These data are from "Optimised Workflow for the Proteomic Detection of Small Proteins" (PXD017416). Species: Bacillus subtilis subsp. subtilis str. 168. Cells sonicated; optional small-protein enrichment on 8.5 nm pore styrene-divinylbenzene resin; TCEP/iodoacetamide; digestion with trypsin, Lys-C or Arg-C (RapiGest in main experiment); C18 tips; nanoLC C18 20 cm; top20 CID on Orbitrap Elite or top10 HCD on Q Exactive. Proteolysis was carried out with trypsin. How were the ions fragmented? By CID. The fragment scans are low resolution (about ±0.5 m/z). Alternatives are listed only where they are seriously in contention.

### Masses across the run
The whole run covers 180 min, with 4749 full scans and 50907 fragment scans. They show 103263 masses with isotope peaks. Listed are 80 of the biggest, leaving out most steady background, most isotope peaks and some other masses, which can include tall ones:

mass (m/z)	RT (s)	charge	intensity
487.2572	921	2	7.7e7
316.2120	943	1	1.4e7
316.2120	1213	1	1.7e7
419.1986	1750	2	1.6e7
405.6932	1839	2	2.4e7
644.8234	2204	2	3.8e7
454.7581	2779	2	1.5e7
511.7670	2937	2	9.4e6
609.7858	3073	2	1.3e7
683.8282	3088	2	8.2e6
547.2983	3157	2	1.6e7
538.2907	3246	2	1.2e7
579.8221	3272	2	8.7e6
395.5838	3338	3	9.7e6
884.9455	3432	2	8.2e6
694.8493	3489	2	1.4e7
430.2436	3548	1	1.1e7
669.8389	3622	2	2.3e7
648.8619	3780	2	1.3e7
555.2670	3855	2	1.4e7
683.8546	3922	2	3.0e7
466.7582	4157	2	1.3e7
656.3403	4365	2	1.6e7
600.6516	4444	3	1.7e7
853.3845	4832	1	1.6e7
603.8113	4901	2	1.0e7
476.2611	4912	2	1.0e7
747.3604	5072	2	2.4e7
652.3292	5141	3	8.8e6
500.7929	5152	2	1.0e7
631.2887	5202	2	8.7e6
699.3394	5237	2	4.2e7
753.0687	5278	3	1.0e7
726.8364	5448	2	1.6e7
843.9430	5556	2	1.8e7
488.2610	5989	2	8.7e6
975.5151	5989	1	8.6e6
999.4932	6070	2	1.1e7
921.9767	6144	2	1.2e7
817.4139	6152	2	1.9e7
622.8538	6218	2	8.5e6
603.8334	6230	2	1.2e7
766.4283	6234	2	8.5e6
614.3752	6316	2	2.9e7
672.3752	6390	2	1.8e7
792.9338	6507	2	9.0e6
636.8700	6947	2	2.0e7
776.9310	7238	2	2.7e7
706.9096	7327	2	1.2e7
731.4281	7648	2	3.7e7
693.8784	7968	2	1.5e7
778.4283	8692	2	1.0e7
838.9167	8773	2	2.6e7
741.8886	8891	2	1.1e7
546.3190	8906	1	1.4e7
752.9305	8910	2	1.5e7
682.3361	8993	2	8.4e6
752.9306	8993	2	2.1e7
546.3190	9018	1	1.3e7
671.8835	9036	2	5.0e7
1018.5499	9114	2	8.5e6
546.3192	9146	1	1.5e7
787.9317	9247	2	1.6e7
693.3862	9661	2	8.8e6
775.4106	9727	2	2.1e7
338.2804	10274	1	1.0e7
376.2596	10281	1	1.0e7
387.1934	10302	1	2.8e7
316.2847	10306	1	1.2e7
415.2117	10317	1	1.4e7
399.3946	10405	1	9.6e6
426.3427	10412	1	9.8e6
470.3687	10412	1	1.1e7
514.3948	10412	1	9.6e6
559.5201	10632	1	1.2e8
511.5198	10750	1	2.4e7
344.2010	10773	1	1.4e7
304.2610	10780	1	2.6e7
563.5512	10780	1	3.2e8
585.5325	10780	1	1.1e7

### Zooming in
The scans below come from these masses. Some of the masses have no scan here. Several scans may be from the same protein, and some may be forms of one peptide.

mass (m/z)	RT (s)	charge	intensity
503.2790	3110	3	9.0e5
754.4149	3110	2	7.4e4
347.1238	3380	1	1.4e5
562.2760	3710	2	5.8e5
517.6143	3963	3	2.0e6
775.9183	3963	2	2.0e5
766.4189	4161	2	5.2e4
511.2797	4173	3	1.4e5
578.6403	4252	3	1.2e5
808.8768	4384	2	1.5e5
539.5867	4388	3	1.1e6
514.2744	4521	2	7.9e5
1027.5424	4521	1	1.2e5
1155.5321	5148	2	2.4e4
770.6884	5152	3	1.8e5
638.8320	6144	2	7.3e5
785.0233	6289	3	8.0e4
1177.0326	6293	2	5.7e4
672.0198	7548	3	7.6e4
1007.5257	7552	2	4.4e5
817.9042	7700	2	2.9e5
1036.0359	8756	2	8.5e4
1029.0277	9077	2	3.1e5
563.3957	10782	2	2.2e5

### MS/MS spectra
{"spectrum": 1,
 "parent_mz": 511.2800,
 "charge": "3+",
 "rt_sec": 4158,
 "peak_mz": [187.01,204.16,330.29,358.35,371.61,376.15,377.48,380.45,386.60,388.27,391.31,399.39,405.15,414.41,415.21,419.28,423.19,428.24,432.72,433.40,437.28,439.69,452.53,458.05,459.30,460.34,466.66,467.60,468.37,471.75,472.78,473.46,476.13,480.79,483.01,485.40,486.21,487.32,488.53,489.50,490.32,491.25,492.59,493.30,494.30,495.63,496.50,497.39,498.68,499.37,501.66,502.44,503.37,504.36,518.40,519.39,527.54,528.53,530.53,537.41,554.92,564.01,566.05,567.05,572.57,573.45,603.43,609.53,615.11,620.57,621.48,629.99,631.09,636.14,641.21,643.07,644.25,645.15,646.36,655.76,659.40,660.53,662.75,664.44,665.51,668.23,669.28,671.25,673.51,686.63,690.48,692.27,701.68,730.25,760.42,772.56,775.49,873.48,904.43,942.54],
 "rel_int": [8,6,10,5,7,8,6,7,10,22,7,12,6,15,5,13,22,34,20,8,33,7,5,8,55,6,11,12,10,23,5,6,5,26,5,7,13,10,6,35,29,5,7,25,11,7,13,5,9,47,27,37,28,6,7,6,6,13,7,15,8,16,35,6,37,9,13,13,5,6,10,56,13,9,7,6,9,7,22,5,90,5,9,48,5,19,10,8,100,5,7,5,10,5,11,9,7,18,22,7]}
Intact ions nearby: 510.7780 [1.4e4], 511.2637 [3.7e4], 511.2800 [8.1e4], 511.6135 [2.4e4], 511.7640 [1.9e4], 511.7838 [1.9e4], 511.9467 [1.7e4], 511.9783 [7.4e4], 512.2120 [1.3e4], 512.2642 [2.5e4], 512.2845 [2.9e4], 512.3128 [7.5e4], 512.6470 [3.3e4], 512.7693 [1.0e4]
Ion assignments: 204.16 -> y2 | 388.27 -> y4 | 459.30 -> y5 | 659.40 -> y7 | 772.56 -> y8 | 609.53 -> y12^2 | 673.51 -> y14^2 | 187.01 -> b2 | 760.42 -> b8 | 480.79 -> b10^2 | 537.41 -> b11^2 | 471.75 -> b10-H2O^2 | 330.29 -> b7^2 or y7^2 | 428.24 -> b9-H2O^2 or y9-H2O^2 | 437.28 -> y9^2 or b9^2 | 572.57 -> y6 or b12^2 | 873.48 -> b9 or y9 | 460.34 -> y5 13C | 660.53 -> y7 13C
Suggested sequence: GEGARGMTLSIALAGK (99%)

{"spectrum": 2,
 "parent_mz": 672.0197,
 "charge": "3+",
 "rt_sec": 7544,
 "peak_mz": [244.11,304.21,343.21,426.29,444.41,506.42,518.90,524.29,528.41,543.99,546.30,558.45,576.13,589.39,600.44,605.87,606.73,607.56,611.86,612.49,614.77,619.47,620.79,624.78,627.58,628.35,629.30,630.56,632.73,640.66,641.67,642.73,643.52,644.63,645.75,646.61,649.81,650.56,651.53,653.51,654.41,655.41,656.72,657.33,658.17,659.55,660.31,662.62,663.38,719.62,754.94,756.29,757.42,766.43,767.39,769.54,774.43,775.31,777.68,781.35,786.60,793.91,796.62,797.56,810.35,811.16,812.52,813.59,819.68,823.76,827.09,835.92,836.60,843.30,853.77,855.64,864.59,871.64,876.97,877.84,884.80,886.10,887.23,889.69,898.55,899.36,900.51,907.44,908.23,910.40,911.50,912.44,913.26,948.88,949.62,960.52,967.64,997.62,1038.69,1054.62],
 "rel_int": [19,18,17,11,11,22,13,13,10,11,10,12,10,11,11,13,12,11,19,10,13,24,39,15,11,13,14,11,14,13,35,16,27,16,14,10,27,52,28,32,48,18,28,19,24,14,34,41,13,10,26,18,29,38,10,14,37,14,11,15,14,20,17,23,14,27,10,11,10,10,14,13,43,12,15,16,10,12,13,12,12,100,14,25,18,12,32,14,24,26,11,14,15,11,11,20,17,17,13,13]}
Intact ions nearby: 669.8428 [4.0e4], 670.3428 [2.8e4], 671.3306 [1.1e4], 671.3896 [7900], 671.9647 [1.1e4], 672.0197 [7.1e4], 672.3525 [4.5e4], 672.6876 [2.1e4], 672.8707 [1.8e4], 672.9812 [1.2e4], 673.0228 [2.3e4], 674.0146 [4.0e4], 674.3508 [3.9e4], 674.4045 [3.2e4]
Ion assignments: 244.11 -> y2 | 343.21 -> y3 | 506.42 -> y4 | 619.47 -> y5 | 766.43 -> y6 | 910.40 -> y8 | 967.64 -> y9 | 1054.62 -> y10 | 620.79 -> y11^2 | 898.55 -> y17^2 | 774.43 -> b8 | 960.52 -> b9 | 524.29 -> b10^2 | 624.78 -> b13^2 | 754.94 -> b15^2 | 836.60 -> b16^2 | 886.10 -> b17^2 | 767.39 -> y6 13C | 775.31 -> b8 13C | 911.50 -> y8 13C
Suggested sequence: FAALNSAVWSGGSFIYVPK (99%)

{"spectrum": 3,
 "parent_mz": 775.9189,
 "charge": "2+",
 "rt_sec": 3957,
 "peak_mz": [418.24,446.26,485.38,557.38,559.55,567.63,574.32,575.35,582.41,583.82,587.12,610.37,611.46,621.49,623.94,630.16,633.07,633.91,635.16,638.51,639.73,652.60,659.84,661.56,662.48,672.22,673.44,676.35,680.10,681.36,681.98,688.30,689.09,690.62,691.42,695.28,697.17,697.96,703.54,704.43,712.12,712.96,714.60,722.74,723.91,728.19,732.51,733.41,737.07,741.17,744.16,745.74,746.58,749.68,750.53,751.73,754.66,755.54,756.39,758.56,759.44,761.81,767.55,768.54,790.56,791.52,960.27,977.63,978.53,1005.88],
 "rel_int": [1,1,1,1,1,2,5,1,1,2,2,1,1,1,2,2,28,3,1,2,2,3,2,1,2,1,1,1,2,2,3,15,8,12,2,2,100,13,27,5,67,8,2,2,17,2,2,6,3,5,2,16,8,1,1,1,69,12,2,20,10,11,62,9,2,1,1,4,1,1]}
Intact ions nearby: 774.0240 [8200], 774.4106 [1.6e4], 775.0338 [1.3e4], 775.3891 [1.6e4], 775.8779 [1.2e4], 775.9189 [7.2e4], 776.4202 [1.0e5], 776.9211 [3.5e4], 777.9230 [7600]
Ion assignments: 574.32 -> y5 | 703.54 -> y6 | 790.56 -> y7 | 697.17 -> y12^2 | 977.63 -> b8 | 688.30 -> y12-H2O^2 | 575.35 -> y5 13C | 704.43 -> y6 13C | 791.52 -> y7 13C | 978.53 -> b8 13C
Suggested sequence: [Carbamyl]-DVSIFRSERGLTK (85%)

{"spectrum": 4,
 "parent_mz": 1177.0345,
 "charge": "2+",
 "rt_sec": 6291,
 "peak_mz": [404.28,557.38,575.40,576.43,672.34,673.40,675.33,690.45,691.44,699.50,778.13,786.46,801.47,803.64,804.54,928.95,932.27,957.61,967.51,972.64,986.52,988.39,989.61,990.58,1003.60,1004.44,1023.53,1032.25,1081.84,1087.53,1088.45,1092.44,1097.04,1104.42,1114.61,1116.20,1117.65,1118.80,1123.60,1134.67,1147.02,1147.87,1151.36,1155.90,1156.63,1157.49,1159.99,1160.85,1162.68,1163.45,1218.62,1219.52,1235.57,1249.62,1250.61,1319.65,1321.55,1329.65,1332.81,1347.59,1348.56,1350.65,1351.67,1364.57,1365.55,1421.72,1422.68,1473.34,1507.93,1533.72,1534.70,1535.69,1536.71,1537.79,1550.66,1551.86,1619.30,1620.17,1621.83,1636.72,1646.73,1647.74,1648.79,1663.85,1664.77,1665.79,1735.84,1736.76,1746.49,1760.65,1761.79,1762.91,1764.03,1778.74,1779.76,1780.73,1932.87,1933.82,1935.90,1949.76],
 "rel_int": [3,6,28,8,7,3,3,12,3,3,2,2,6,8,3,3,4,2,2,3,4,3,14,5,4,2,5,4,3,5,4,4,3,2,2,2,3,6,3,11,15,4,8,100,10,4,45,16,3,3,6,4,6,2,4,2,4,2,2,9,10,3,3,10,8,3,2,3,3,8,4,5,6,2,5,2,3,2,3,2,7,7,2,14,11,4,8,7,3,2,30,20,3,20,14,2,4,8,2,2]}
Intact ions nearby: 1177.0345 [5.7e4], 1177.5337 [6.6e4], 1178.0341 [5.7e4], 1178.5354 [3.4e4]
Ion assignments: 404.28 -> y4 | 575.40 -> y6 | 690.45 -> y7 | 803.64 -> y8 | 989.61 -> y9 | 1118.80 -> y10 | 1249.62 -> y11 | 1350.65 -> y12 | 1421.72 -> y13 | 1535.69 -> y14 | 1003.60 -> b8 | 1104.42 -> b9 | 1235.57 -> b10 | 1364.57 -> b11 | 1550.66 -> b12 | 1663.85 -> b13 | 1778.74 -> b14 | 1949.76 -> b16 | 557.38 -> y6-H2O | 786.46 -> y8-NH3 | 972.64 -> y9-NH3 | 1332.81 -> y12-H2O | 1935.90 -> y17-H2O | 801.47 -> b6-NH3 | 986.52 -> b8-NH3 | 1087.53 -> b9-NH3 | 1218.62 -> b10-NH3 | 1347.59 -> b11-NH3 | 1533.72 -> b12-NH3 | 1761.79 -> b14-NH3 | 1932.87 -> b16-NH3 | 576.43 -> y6 13C | 691.44 -> y7 13C | 804.54 -> y8 13C | 990.58 -> y9 13C | 1004.44 -> b8 13C | 1088.45 -> b9-NH3 13C | 1219.52 -> b10-NH3 13C | 1348.56 -> b11-NH3 13C | 1351.67 -> y12 13C | 1365.55 -> b11 13C | 1422.68 -> y13 13C | 1534.70 -> b12-NH3 13C | 1536.71 -> y14 13C | 1762.91 -> b14-NH3 13C | 1779.76 -> b14 13C
Suggested sequence: [Carbamyl]-RTVC[Carbamidomethyl]EENATMEWIDGNIGSK (80%)

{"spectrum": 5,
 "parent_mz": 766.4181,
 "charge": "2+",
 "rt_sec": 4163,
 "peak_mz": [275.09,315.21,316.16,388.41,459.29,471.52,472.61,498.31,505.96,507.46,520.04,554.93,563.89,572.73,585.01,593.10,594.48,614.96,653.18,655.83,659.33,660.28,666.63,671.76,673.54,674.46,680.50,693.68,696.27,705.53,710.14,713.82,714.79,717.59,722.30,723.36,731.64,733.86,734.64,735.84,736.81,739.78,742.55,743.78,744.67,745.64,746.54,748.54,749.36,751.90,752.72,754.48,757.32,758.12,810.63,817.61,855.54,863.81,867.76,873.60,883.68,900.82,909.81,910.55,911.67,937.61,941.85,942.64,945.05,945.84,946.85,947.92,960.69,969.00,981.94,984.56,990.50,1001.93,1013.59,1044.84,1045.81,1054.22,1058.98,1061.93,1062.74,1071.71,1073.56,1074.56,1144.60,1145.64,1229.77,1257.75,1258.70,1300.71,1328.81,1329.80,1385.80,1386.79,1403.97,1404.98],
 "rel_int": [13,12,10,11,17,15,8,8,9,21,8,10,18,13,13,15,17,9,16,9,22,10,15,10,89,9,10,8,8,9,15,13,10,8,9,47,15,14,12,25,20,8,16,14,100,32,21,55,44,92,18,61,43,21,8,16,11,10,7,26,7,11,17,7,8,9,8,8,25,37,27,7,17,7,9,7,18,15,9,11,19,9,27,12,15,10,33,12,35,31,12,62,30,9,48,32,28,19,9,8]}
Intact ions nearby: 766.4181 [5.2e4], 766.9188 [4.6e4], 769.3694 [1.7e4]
Same neutral mass as scan 1, at another charge and at about the same time. Recurring here: scan 1's y4, y5 and y14^2.
Ion assignments: 275.09 -> y3 | 388.41 -> y4 | 459.29 -> y5 | 873.60 -> y9 | 673.54 -> y14^2 | 315.21 -> b4 | 659.33 -> b7 | 1073.56 -> b11 | 1144.60 -> b12 | 1257.75 -> b13 | 1328.81 -> b14 | 1385.80 -> b15 | 942.64 -> b10-H2O | 855.54 -> y9-H2O or b9-H2O | 757.32 -> parent-H2O^2 | 660.28 -> b7 13C | 1074.56 -> b11 13C | 1145.64 -> b12 13C | 1258.70 -> b13 13C | 1329.80 -> b14 13C | 1386.79 -> b15 13C
Suggested sequence: GEGARGMTLSIALAGK (99%)

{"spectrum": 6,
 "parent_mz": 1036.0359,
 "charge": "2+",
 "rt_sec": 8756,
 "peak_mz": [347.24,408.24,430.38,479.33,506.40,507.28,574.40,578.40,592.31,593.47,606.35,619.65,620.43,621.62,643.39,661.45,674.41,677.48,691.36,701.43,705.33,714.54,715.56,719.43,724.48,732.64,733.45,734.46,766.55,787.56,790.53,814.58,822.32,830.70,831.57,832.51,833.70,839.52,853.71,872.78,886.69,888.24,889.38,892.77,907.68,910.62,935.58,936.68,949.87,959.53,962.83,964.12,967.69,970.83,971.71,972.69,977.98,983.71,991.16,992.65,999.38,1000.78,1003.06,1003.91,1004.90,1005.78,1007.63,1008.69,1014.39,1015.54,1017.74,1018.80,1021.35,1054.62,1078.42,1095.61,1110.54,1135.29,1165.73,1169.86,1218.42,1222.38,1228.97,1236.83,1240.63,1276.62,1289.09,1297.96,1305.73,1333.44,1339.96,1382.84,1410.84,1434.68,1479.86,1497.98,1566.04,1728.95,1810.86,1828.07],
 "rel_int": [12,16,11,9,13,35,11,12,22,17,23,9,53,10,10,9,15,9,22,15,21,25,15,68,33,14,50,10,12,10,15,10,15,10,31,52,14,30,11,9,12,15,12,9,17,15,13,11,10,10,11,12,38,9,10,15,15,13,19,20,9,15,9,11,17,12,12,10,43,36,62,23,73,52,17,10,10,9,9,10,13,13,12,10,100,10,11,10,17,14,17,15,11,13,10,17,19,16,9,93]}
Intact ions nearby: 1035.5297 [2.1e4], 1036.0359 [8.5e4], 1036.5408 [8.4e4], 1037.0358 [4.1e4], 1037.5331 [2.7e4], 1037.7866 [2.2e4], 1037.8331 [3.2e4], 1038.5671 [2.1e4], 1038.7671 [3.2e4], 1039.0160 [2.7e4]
Against scan 2, this peptide measures about 57.02 Da heavier. Recurring here: that scan's y4, y5, y6, y8, y9 and y10. Moved by the same mass: that scan's b8 to 831.57, b9 to 1017.74.
Ion assignments: 506.40 -> y4 | 619.65 -> y5 | 766.55 -> y6 | 853.71 -> y7 | 910.62 -> y8 | 967.69 -> y9 | 1054.62 -> y10 | 1240.63 -> y11 | 1339.96 -> y12 | 1410.84 -> y13 | 1497.98 -> y14 | 347.24 -> b3 | 574.40 -> b5 | 661.45 -> b6 | 732.64 -> b7 | 831.57 -> b8 | 1017.74 -> b9 | 1305.73 -> b13 | 1566.04 -> b15 | 1728.95 -> b16 | 1828.07 -> b17 | 1479.86 -> y14-H2O | 643.39 -> b6-H2O | 714.54 -> b7-H2O | 814.58 -> b8-NH3 | 1018.80 -> b9 13C
Suggested sequence: [Carbamidomethyl]-FAALNSAVWSGGSFIYVPK (75%)

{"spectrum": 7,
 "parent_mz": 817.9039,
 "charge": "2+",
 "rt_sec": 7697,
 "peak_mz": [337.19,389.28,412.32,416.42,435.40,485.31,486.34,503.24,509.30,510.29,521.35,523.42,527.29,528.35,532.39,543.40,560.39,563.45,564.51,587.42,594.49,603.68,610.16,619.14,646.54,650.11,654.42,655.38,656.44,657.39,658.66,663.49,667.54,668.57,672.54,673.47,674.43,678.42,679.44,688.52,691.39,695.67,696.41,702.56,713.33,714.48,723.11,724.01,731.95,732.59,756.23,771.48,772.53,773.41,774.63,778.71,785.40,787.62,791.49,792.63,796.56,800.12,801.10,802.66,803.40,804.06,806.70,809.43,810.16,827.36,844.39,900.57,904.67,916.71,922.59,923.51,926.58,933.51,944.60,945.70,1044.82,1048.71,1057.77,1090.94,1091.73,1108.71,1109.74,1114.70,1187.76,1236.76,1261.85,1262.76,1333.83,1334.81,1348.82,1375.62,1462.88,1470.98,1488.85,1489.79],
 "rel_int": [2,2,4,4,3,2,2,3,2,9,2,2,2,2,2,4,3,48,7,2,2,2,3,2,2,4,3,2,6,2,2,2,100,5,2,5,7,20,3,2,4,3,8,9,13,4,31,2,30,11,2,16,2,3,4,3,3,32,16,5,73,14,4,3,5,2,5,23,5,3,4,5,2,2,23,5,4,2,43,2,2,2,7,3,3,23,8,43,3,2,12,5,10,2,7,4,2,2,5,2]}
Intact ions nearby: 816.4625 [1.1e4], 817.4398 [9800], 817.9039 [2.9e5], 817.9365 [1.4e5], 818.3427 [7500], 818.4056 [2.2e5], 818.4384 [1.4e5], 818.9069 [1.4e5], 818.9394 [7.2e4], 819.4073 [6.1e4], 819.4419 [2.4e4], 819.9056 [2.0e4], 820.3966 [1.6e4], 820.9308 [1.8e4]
Ion assignments: 416.42 -> y3 | 563.45 -> y4 | 678.42 -> y5 | 791.49 -> y6 | 922.59 -> y7 | 1108.71 -> y8 | 1236.76 -> y9 | 1333.83 -> y10 | 667.54 -> y10^2 | 1462.88 -> y11 | 731.95 -> y11^2 | 527.29 -> b4 | 713.33 -> b5 | 844.39 -> b6 | 1375.62 -> b10 | 1488.85 -> b11 | 723.11 -> y11-H2O^2 | 509.30 -> b4-H2O | 510.29 -> b4-NH3 | 696.41 -> b5-NH3 | 827.36 -> b6-NH3 | 564.51 -> y4 13C | 679.44 -> y5 13C | 714.48 -> b5 13C | 792.63 -> y6 13C | 923.51 -> y7 13C | 1109.74 -> y8 13C | 1334.81 -> y10 13C | 1489.79 -> b11 13C
Suggested sequence: [Carbamyl]-EEPQWMLDFRLK (85%)

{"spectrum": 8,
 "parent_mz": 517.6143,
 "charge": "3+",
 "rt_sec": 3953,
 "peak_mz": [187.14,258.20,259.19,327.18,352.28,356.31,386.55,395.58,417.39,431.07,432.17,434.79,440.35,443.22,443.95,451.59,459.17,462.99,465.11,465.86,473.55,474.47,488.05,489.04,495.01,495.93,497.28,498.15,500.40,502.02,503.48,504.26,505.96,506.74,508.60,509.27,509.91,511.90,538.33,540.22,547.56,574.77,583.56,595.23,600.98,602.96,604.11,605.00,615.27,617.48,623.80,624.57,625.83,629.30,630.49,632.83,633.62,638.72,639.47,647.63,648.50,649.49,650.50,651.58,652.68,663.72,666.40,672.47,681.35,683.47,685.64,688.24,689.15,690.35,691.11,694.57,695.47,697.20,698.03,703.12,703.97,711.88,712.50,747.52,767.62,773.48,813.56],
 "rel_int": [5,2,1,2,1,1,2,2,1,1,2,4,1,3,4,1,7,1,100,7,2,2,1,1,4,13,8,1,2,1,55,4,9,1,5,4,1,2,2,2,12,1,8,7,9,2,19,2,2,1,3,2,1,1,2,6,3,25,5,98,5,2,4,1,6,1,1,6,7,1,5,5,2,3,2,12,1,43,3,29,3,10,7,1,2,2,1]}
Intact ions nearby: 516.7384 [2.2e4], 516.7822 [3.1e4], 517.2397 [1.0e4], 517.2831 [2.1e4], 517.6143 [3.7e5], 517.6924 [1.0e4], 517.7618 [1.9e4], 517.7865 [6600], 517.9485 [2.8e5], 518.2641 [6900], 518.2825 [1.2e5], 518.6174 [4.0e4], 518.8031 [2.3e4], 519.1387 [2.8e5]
Ion assignments: 547.56 -> y9^2 | 604.11 -> y10^2 | 647.63 -> y11^2 | 697.20 -> y12^2 | 465.11 -> y12^3 | 258.20 -> b2 | 703.12 -> b12^2 | 327.18 -> b3-H2O | 638.72 -> y11-H2O^2 or y11-NH3^2
Suggested sequence: [Carbamyl]-DVSIFRSERGLTK (85%)

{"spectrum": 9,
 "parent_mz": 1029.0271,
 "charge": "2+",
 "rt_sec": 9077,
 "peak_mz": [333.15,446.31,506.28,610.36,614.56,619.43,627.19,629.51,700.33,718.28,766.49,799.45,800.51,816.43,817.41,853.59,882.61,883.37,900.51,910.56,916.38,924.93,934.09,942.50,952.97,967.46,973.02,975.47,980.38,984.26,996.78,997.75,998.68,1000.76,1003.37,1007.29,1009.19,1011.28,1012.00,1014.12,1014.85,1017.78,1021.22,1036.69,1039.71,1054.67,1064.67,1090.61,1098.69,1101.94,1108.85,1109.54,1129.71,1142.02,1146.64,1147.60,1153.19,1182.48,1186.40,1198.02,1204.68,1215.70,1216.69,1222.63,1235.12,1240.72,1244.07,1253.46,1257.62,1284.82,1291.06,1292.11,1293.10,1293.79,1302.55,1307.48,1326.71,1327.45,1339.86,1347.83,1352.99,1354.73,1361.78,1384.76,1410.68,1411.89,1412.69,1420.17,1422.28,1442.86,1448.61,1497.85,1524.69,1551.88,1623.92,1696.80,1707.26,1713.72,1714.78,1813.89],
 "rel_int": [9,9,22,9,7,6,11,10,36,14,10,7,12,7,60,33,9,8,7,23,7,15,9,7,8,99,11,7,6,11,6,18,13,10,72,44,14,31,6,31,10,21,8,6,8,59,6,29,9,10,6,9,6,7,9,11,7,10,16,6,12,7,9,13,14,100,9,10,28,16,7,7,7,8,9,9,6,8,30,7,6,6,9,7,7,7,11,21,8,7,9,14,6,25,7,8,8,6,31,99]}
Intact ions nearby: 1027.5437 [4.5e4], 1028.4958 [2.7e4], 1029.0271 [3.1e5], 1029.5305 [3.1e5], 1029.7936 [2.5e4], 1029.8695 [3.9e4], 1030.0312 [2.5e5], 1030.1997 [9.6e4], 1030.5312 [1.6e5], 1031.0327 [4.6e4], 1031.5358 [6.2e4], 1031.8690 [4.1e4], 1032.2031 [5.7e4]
Against scan 2, the neutral mass is about 43.00 Da heavier. Shared peaks include scan 2's y4, y6, y8, y9 and y10. Moved by the same mass: scan 2's b8 to 817.41, b9 to 1003.37.
Ion assignments: 506.28 -> y4 | 766.49 -> y6 | 853.59 -> y7 | 910.56 -> y8 | 967.46 -> y9 | 1054.67 -> y10 | 1240.72 -> y11 | 1339.86 -> y12 | 1497.85 -> y14 | 934.09 -> y18^2 | 333.15 -> b3 | 446.31 -> b4 | 718.28 -> b7 | 817.41 -> b8 | 1003.37 -> b9 | 1090.61 -> b10 | 1147.60 -> b11 | 1204.68 -> b12 | 1551.88 -> b15 | 1714.78 -> b16 | 1813.89 -> b17 | 1036.69 -> y10-H2O | 1222.63 -> y11-H2O | 629.51 -> b6-H2O | 700.33 -> b7-H2O | 799.45 -> b8-H2O | 800.51 -> b8-NH3 | 1129.71 -> b11-H2O | 1696.80 -> b16-H2O | 975.47 -> a9
Suggested sequence: [Carbamyl]-FAALNSAVWSGGSFIYVPK (90%)

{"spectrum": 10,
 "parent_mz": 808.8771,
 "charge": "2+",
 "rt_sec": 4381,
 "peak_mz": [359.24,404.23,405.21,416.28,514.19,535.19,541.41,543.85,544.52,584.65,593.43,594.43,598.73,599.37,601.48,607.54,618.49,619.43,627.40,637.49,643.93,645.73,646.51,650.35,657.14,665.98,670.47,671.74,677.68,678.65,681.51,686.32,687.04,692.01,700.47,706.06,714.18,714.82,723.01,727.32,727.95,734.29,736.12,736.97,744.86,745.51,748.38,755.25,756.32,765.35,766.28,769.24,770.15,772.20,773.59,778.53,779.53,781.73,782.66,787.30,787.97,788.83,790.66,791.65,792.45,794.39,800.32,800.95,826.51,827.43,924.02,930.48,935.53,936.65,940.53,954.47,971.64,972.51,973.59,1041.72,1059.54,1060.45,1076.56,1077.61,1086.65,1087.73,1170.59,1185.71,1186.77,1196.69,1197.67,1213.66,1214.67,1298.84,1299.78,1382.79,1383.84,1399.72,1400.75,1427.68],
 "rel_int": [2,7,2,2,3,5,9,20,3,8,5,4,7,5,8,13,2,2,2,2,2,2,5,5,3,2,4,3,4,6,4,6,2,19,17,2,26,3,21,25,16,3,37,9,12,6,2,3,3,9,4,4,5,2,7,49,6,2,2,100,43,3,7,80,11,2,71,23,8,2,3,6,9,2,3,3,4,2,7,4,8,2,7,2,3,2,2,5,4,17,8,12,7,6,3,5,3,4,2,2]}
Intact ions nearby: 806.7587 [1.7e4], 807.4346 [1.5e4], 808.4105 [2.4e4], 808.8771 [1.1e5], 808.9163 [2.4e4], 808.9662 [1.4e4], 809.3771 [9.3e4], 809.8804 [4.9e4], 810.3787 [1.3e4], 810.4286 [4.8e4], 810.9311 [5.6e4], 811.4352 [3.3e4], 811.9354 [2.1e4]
Ion assignments: 404.23 -> y3 | 541.41 -> y4 | 670.47 -> y5 | 826.51 -> y6 | 973.59 -> y7 | 1086.65 -> y8 | 543.85 -> y8^2 | 723.01 -> y11^2 | 416.28 -> b3 | 791.65 -> b6 | 1076.56 -> b8 | 1213.66 -> b9 | 607.54 -> b9^2 | 1399.72 -> b10 | 700.47 -> b10^2 | 736.12 -> b11^2 | 714.18 -> y11-H2O^2 | 514.19 -> b4-NH3 | 627.40 -> b5-NH3 | 930.48 -> b7-NH3 | 1059.54 -> b8-NH3 | 1196.69 -> b9-NH3 | 800.32 -> parent-H2O^2 | 405.21 -> y3 13C | 827.43 -> y6 13C | 1060.45 -> b8-NH3 13C | 1077.61 -> b8 13C | 1087.73 -> y8 13C | 1197.67 -> b9-NH3 13C | 1214.67 -> b9 13C | 1400.75 -> b10 13C
Suggested sequence: [Carbamyl]-ENEDIFREHWAK (85%)

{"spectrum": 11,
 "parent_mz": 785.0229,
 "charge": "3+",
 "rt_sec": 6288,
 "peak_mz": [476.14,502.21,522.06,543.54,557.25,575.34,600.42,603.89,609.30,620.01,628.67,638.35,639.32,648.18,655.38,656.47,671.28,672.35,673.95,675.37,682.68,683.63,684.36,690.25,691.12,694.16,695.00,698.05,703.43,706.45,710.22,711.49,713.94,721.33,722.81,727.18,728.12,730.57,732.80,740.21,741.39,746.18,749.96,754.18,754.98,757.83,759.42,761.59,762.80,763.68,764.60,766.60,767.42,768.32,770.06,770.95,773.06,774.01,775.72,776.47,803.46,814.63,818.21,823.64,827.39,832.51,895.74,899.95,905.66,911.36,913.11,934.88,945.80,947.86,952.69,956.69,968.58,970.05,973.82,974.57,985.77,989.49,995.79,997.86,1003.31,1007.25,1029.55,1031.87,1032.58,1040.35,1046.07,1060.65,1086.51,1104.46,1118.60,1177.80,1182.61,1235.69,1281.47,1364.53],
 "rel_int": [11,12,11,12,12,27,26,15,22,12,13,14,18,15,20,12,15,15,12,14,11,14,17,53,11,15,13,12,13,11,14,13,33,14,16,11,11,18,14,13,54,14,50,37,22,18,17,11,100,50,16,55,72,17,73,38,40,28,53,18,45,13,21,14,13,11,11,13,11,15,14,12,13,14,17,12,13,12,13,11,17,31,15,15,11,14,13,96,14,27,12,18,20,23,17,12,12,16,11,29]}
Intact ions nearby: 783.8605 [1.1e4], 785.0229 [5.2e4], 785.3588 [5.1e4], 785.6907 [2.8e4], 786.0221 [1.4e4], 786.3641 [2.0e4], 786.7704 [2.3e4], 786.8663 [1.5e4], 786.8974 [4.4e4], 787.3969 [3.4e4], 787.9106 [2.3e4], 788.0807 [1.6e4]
Ion assignments: 575.34 -> y6 | 690.25 -> y7 | 803.46 -> y8 | 989.49 -> y9 | 1118.60 -> y10 | 711.49 -> y13^2 | 502.21 -> b8^2 | 1104.46 -> b9 | 1364.53 -> b11 | 775.72 -> b12^2 | 832.51 -> b13^2 | 1031.87 -> b17^2 | 1060.65 -> b18^2 | 557.25 -> y6-H2O | 671.28 -> b5-H2O | 672.35 -> y7-H2O or b5-NH3 | 691.12 -> y7 13C
Suggested sequence: [Carbamyl]-RTVC[Carbamidomethyl]EENATMEWIDGNIGSK (70%)

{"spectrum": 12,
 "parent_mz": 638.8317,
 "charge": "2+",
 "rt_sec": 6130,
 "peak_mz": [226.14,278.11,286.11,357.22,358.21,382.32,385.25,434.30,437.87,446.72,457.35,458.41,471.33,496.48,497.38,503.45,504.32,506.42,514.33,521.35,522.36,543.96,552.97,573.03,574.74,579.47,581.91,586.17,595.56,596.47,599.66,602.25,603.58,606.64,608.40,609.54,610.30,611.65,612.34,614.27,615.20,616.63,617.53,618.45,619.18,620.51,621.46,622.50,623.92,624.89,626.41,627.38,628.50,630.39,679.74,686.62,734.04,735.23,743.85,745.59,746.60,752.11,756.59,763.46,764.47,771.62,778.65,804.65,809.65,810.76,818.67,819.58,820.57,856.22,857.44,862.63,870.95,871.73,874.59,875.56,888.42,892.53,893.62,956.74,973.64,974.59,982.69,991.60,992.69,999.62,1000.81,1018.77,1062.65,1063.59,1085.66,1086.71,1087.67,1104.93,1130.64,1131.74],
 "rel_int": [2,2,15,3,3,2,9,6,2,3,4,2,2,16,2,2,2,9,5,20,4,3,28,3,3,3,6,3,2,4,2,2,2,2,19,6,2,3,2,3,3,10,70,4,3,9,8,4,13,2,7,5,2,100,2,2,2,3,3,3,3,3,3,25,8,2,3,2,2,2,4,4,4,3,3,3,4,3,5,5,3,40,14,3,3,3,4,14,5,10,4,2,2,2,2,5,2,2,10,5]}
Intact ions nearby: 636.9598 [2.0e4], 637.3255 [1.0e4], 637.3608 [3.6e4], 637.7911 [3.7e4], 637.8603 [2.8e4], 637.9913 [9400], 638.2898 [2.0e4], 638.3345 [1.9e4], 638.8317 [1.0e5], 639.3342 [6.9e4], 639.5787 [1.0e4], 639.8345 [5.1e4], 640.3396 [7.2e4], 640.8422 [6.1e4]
Ion assignments: 278.11 -> y2 | 434.30 -> y3 | 521.35 -> y4 | 763.46 -> y6 | 892.53 -> y7 | 991.60 -> y8 | 496.48 -> y8^2 | 552.97 -> y9^2 | 286.11 -> b2 | 385.25 -> b3 | 514.33 -> b4 | 999.62 -> b8 | 1130.64 -> b9 | 504.32 -> y4-NH3 | 874.59 -> y7-H2O | 973.64 -> y8-H2O | 1086.71 -> y9-H2O | 357.22 -> a3 | 522.36 -> y4 13C | 764.47 -> y6 13C | 893.62 -> y7 13C | 992.69 -> y8 13C | 1000.81 -> b8 13C | 1131.74 -> b9 13C
Suggested sequence: [Carbamyl]-EIVEEISRMK (90%)

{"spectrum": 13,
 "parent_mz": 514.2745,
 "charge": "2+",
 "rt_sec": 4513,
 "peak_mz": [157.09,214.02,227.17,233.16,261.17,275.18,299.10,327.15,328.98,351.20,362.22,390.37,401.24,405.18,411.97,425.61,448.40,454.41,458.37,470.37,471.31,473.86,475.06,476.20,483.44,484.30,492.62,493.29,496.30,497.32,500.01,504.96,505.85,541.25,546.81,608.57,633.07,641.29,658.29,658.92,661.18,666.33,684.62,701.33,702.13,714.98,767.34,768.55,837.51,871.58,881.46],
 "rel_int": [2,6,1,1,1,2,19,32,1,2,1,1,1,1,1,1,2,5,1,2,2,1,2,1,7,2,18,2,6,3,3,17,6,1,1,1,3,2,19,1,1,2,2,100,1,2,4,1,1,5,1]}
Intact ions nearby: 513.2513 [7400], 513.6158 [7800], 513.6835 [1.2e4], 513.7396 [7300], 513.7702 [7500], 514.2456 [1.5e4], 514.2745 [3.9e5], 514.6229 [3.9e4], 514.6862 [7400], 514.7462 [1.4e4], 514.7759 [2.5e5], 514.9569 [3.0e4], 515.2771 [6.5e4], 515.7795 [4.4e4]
Ion assignments: 275.18 -> y2 | 701.33 -> y6 | 871.58 -> y8 | 214.02 -> b2 | 327.15 -> b3 | 299.10 -> a3 | 504.96 -> parent-H2O^2
Suggested sequence: [Carbamyl]-LGIPEAEQK (90%)

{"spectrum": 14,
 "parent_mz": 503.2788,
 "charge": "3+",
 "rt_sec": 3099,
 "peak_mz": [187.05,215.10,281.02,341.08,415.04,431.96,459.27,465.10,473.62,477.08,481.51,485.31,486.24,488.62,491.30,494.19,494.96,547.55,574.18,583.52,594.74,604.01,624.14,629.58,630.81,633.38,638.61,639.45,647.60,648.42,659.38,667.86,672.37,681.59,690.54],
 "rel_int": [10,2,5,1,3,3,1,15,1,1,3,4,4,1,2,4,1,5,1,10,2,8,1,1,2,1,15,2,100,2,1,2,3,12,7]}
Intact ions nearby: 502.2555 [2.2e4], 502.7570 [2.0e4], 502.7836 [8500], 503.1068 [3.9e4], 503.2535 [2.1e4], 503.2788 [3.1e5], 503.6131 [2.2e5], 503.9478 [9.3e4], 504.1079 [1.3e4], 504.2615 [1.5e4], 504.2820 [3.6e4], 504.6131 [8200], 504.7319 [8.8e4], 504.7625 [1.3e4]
Against scan 8, the neutral mass is about 43.01 Da lighter. The peaks in common include scan 8's y9^2, y10^2 and y11^2. Shifted by that mass, divided by the ion's charge: that scan's b2 to 215.10, b12^2 to 681.59.
Ion assignments: 547.55 -> y9^2 | 604.01 -> y10^2 | 647.60 -> y11^2 | 215.10 -> b2 | 681.59 -> b12^2 | 638.61 -> y11-H2O^2 | 672.37 -> b12-H2O^2 | 187.05 -> a2 | 465.10 -> y12^3 or y8-H2O^2
Suggested sequence: DVSIFRSERGLTK (99%)

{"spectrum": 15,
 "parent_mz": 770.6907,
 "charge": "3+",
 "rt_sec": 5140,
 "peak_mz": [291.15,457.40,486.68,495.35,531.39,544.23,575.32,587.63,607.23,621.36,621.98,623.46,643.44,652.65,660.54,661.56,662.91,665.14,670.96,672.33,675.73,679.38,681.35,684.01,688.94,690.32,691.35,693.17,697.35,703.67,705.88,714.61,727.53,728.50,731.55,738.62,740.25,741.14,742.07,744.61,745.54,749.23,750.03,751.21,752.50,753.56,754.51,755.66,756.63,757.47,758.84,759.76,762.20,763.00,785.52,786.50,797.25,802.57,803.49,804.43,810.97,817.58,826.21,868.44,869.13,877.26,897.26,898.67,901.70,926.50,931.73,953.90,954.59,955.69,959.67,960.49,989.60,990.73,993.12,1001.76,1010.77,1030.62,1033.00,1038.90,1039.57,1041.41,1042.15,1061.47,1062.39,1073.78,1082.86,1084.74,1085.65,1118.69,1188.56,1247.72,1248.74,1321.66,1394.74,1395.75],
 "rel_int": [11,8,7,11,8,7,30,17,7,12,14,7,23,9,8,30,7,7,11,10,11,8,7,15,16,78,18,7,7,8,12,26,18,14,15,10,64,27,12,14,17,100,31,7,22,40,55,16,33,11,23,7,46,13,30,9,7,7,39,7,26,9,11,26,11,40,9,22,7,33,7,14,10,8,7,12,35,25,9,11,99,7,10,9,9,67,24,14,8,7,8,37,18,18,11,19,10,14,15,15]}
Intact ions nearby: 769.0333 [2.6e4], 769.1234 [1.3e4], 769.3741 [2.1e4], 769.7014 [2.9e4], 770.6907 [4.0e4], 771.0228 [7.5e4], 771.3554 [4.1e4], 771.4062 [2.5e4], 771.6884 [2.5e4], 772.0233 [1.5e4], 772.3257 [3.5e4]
Ion assignments: 291.15 -> y3 | 575.32 -> y6 | 690.32 -> y7 | 803.49 -> y8 | 989.60 -> y9 | 495.35 -> y9^2 | 1118.69 -> y10 | 675.73 -> y12^2 | 960.49 -> b8 | 1061.47 -> b9 | 531.39 -> b9^2 | 1321.66 -> b11 | 661.56 -> b11^2 | 754.51 -> b12^2 | 810.97 -> b13^2 | 868.44 -> b14^2 | 953.90 -> b16^2 | 1010.77 -> b17^2 | 1038.90 -> b18^2 | 1082.86 -> b19^2 | 672.33 -> y7-H2O | 785.52 -> y8-H2O | 745.54 -> b12-H2O^2 | 897.26 -> b15^2 or y16^2 | 691.35 -> y7 13C | 786.50 -> y8-H2O 13C | 804.43 -> y8 13C | 990.73 -> y9 13C | 1062.39 -> b9 13C
Suggested sequence: RTVC[Carbamidomethyl]EENATMEWIDGNIGSK (99%)

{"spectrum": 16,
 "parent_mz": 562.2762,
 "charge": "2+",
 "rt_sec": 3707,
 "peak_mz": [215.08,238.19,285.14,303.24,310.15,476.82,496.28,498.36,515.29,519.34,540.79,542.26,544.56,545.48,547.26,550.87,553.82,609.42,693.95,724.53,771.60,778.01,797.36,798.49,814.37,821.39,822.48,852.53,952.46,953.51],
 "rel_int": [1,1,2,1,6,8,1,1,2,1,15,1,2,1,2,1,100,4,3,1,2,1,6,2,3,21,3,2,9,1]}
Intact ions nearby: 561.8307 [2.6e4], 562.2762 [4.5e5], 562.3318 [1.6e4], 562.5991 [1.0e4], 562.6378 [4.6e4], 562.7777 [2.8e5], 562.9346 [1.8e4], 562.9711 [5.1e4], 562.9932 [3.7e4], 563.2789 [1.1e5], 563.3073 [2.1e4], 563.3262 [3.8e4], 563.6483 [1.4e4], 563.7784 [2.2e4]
Ion assignments: 310.15 -> y2 | 609.42 -> y5 | 821.39 -> y7 | 952.46 -> y8 | 476.82 -> y8^2 | 515.29 -> b4 | 814.37 -> b7 | 285.14 -> b2-H2O | 797.36 -> b7-NH3 | 798.49 -> b7-NH3 13C | 822.48 -> y7 13C | 953.51 -> y8 13C
Suggested sequence: [Carbamyl]-KMPDIGEYK (85%)

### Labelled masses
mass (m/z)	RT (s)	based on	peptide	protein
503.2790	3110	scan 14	DVSIFRSERGLTK	sufB
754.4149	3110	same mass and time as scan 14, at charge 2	DVSIFRSERGLTK	sufB
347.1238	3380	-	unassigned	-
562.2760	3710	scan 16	[Carbamyl]-KMPDIGEYK	sufB
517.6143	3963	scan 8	[Carbamyl]-DVSIFRSERGLTK	sufB
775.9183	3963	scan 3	[Carbamyl]-DVSIFRSERGLTK	sufB
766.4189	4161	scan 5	GEGARGMTLSIALAGK	sufB
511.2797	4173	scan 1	GEGARGMTLSIALAGK	sufB
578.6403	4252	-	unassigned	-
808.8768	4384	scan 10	[Carbamyl]-ENEDIFREHWAK	sufB
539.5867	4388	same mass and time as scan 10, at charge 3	[Carbamyl]-ENEDIFREHWAK	sufB
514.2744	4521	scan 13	[Carbamyl]-LGIPEAEQK	sufB
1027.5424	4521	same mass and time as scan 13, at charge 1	[Carbamyl]-LGIPEAEQK	sufB
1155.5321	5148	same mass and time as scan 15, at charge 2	RTVC[Carbamidomethyl]EENATMEWIDGNIGSK	sufB
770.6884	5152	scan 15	RTVC[Carbamidomethyl]EENATMEWIDGNIGSK	sufB
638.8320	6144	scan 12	[Carbamyl]-EIVEEISRMK	sufB
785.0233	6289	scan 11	[Carbamyl]-RTVC[Carbamidomethyl]EENATMEWIDGNIGSK (uncertain)	sufB, if the peptide is right
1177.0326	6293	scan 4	[Carbamyl]-RTVC[Carbamidomethyl]EENATMEWIDGNIGSK (uncertain)	sufB, if the peptide is right
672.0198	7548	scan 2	FAALNSAVWSGGSFIYVPK	sufB
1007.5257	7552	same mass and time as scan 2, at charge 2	FAALNSAVWSGGSFIYVPK	sufB
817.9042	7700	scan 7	[Carbamyl]-EEPQWMLDFRLK	sufB
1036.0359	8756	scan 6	[Carbamidomethyl]-FAALNSAVWSGGSFIYVPK (uncertain)	sufB, if the peptide is right
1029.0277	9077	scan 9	[Carbamyl]-FAALNSAVWSGGSFIYVPK	sufB
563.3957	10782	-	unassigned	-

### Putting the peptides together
- Scans 1, 2, 3, 5, 7, 8, 9, 10, 12, 13, 14, 15 and 16: 9 peptides of Iron-sulfur cluster assembly protein SufB (sufB, O32162). These scans cover residues 4-12, 19-53, 106-114, 152-163, 172-190, 275-294 and 306-321 of its 465 residues. Scans 4, 6 and 11 may belong here too.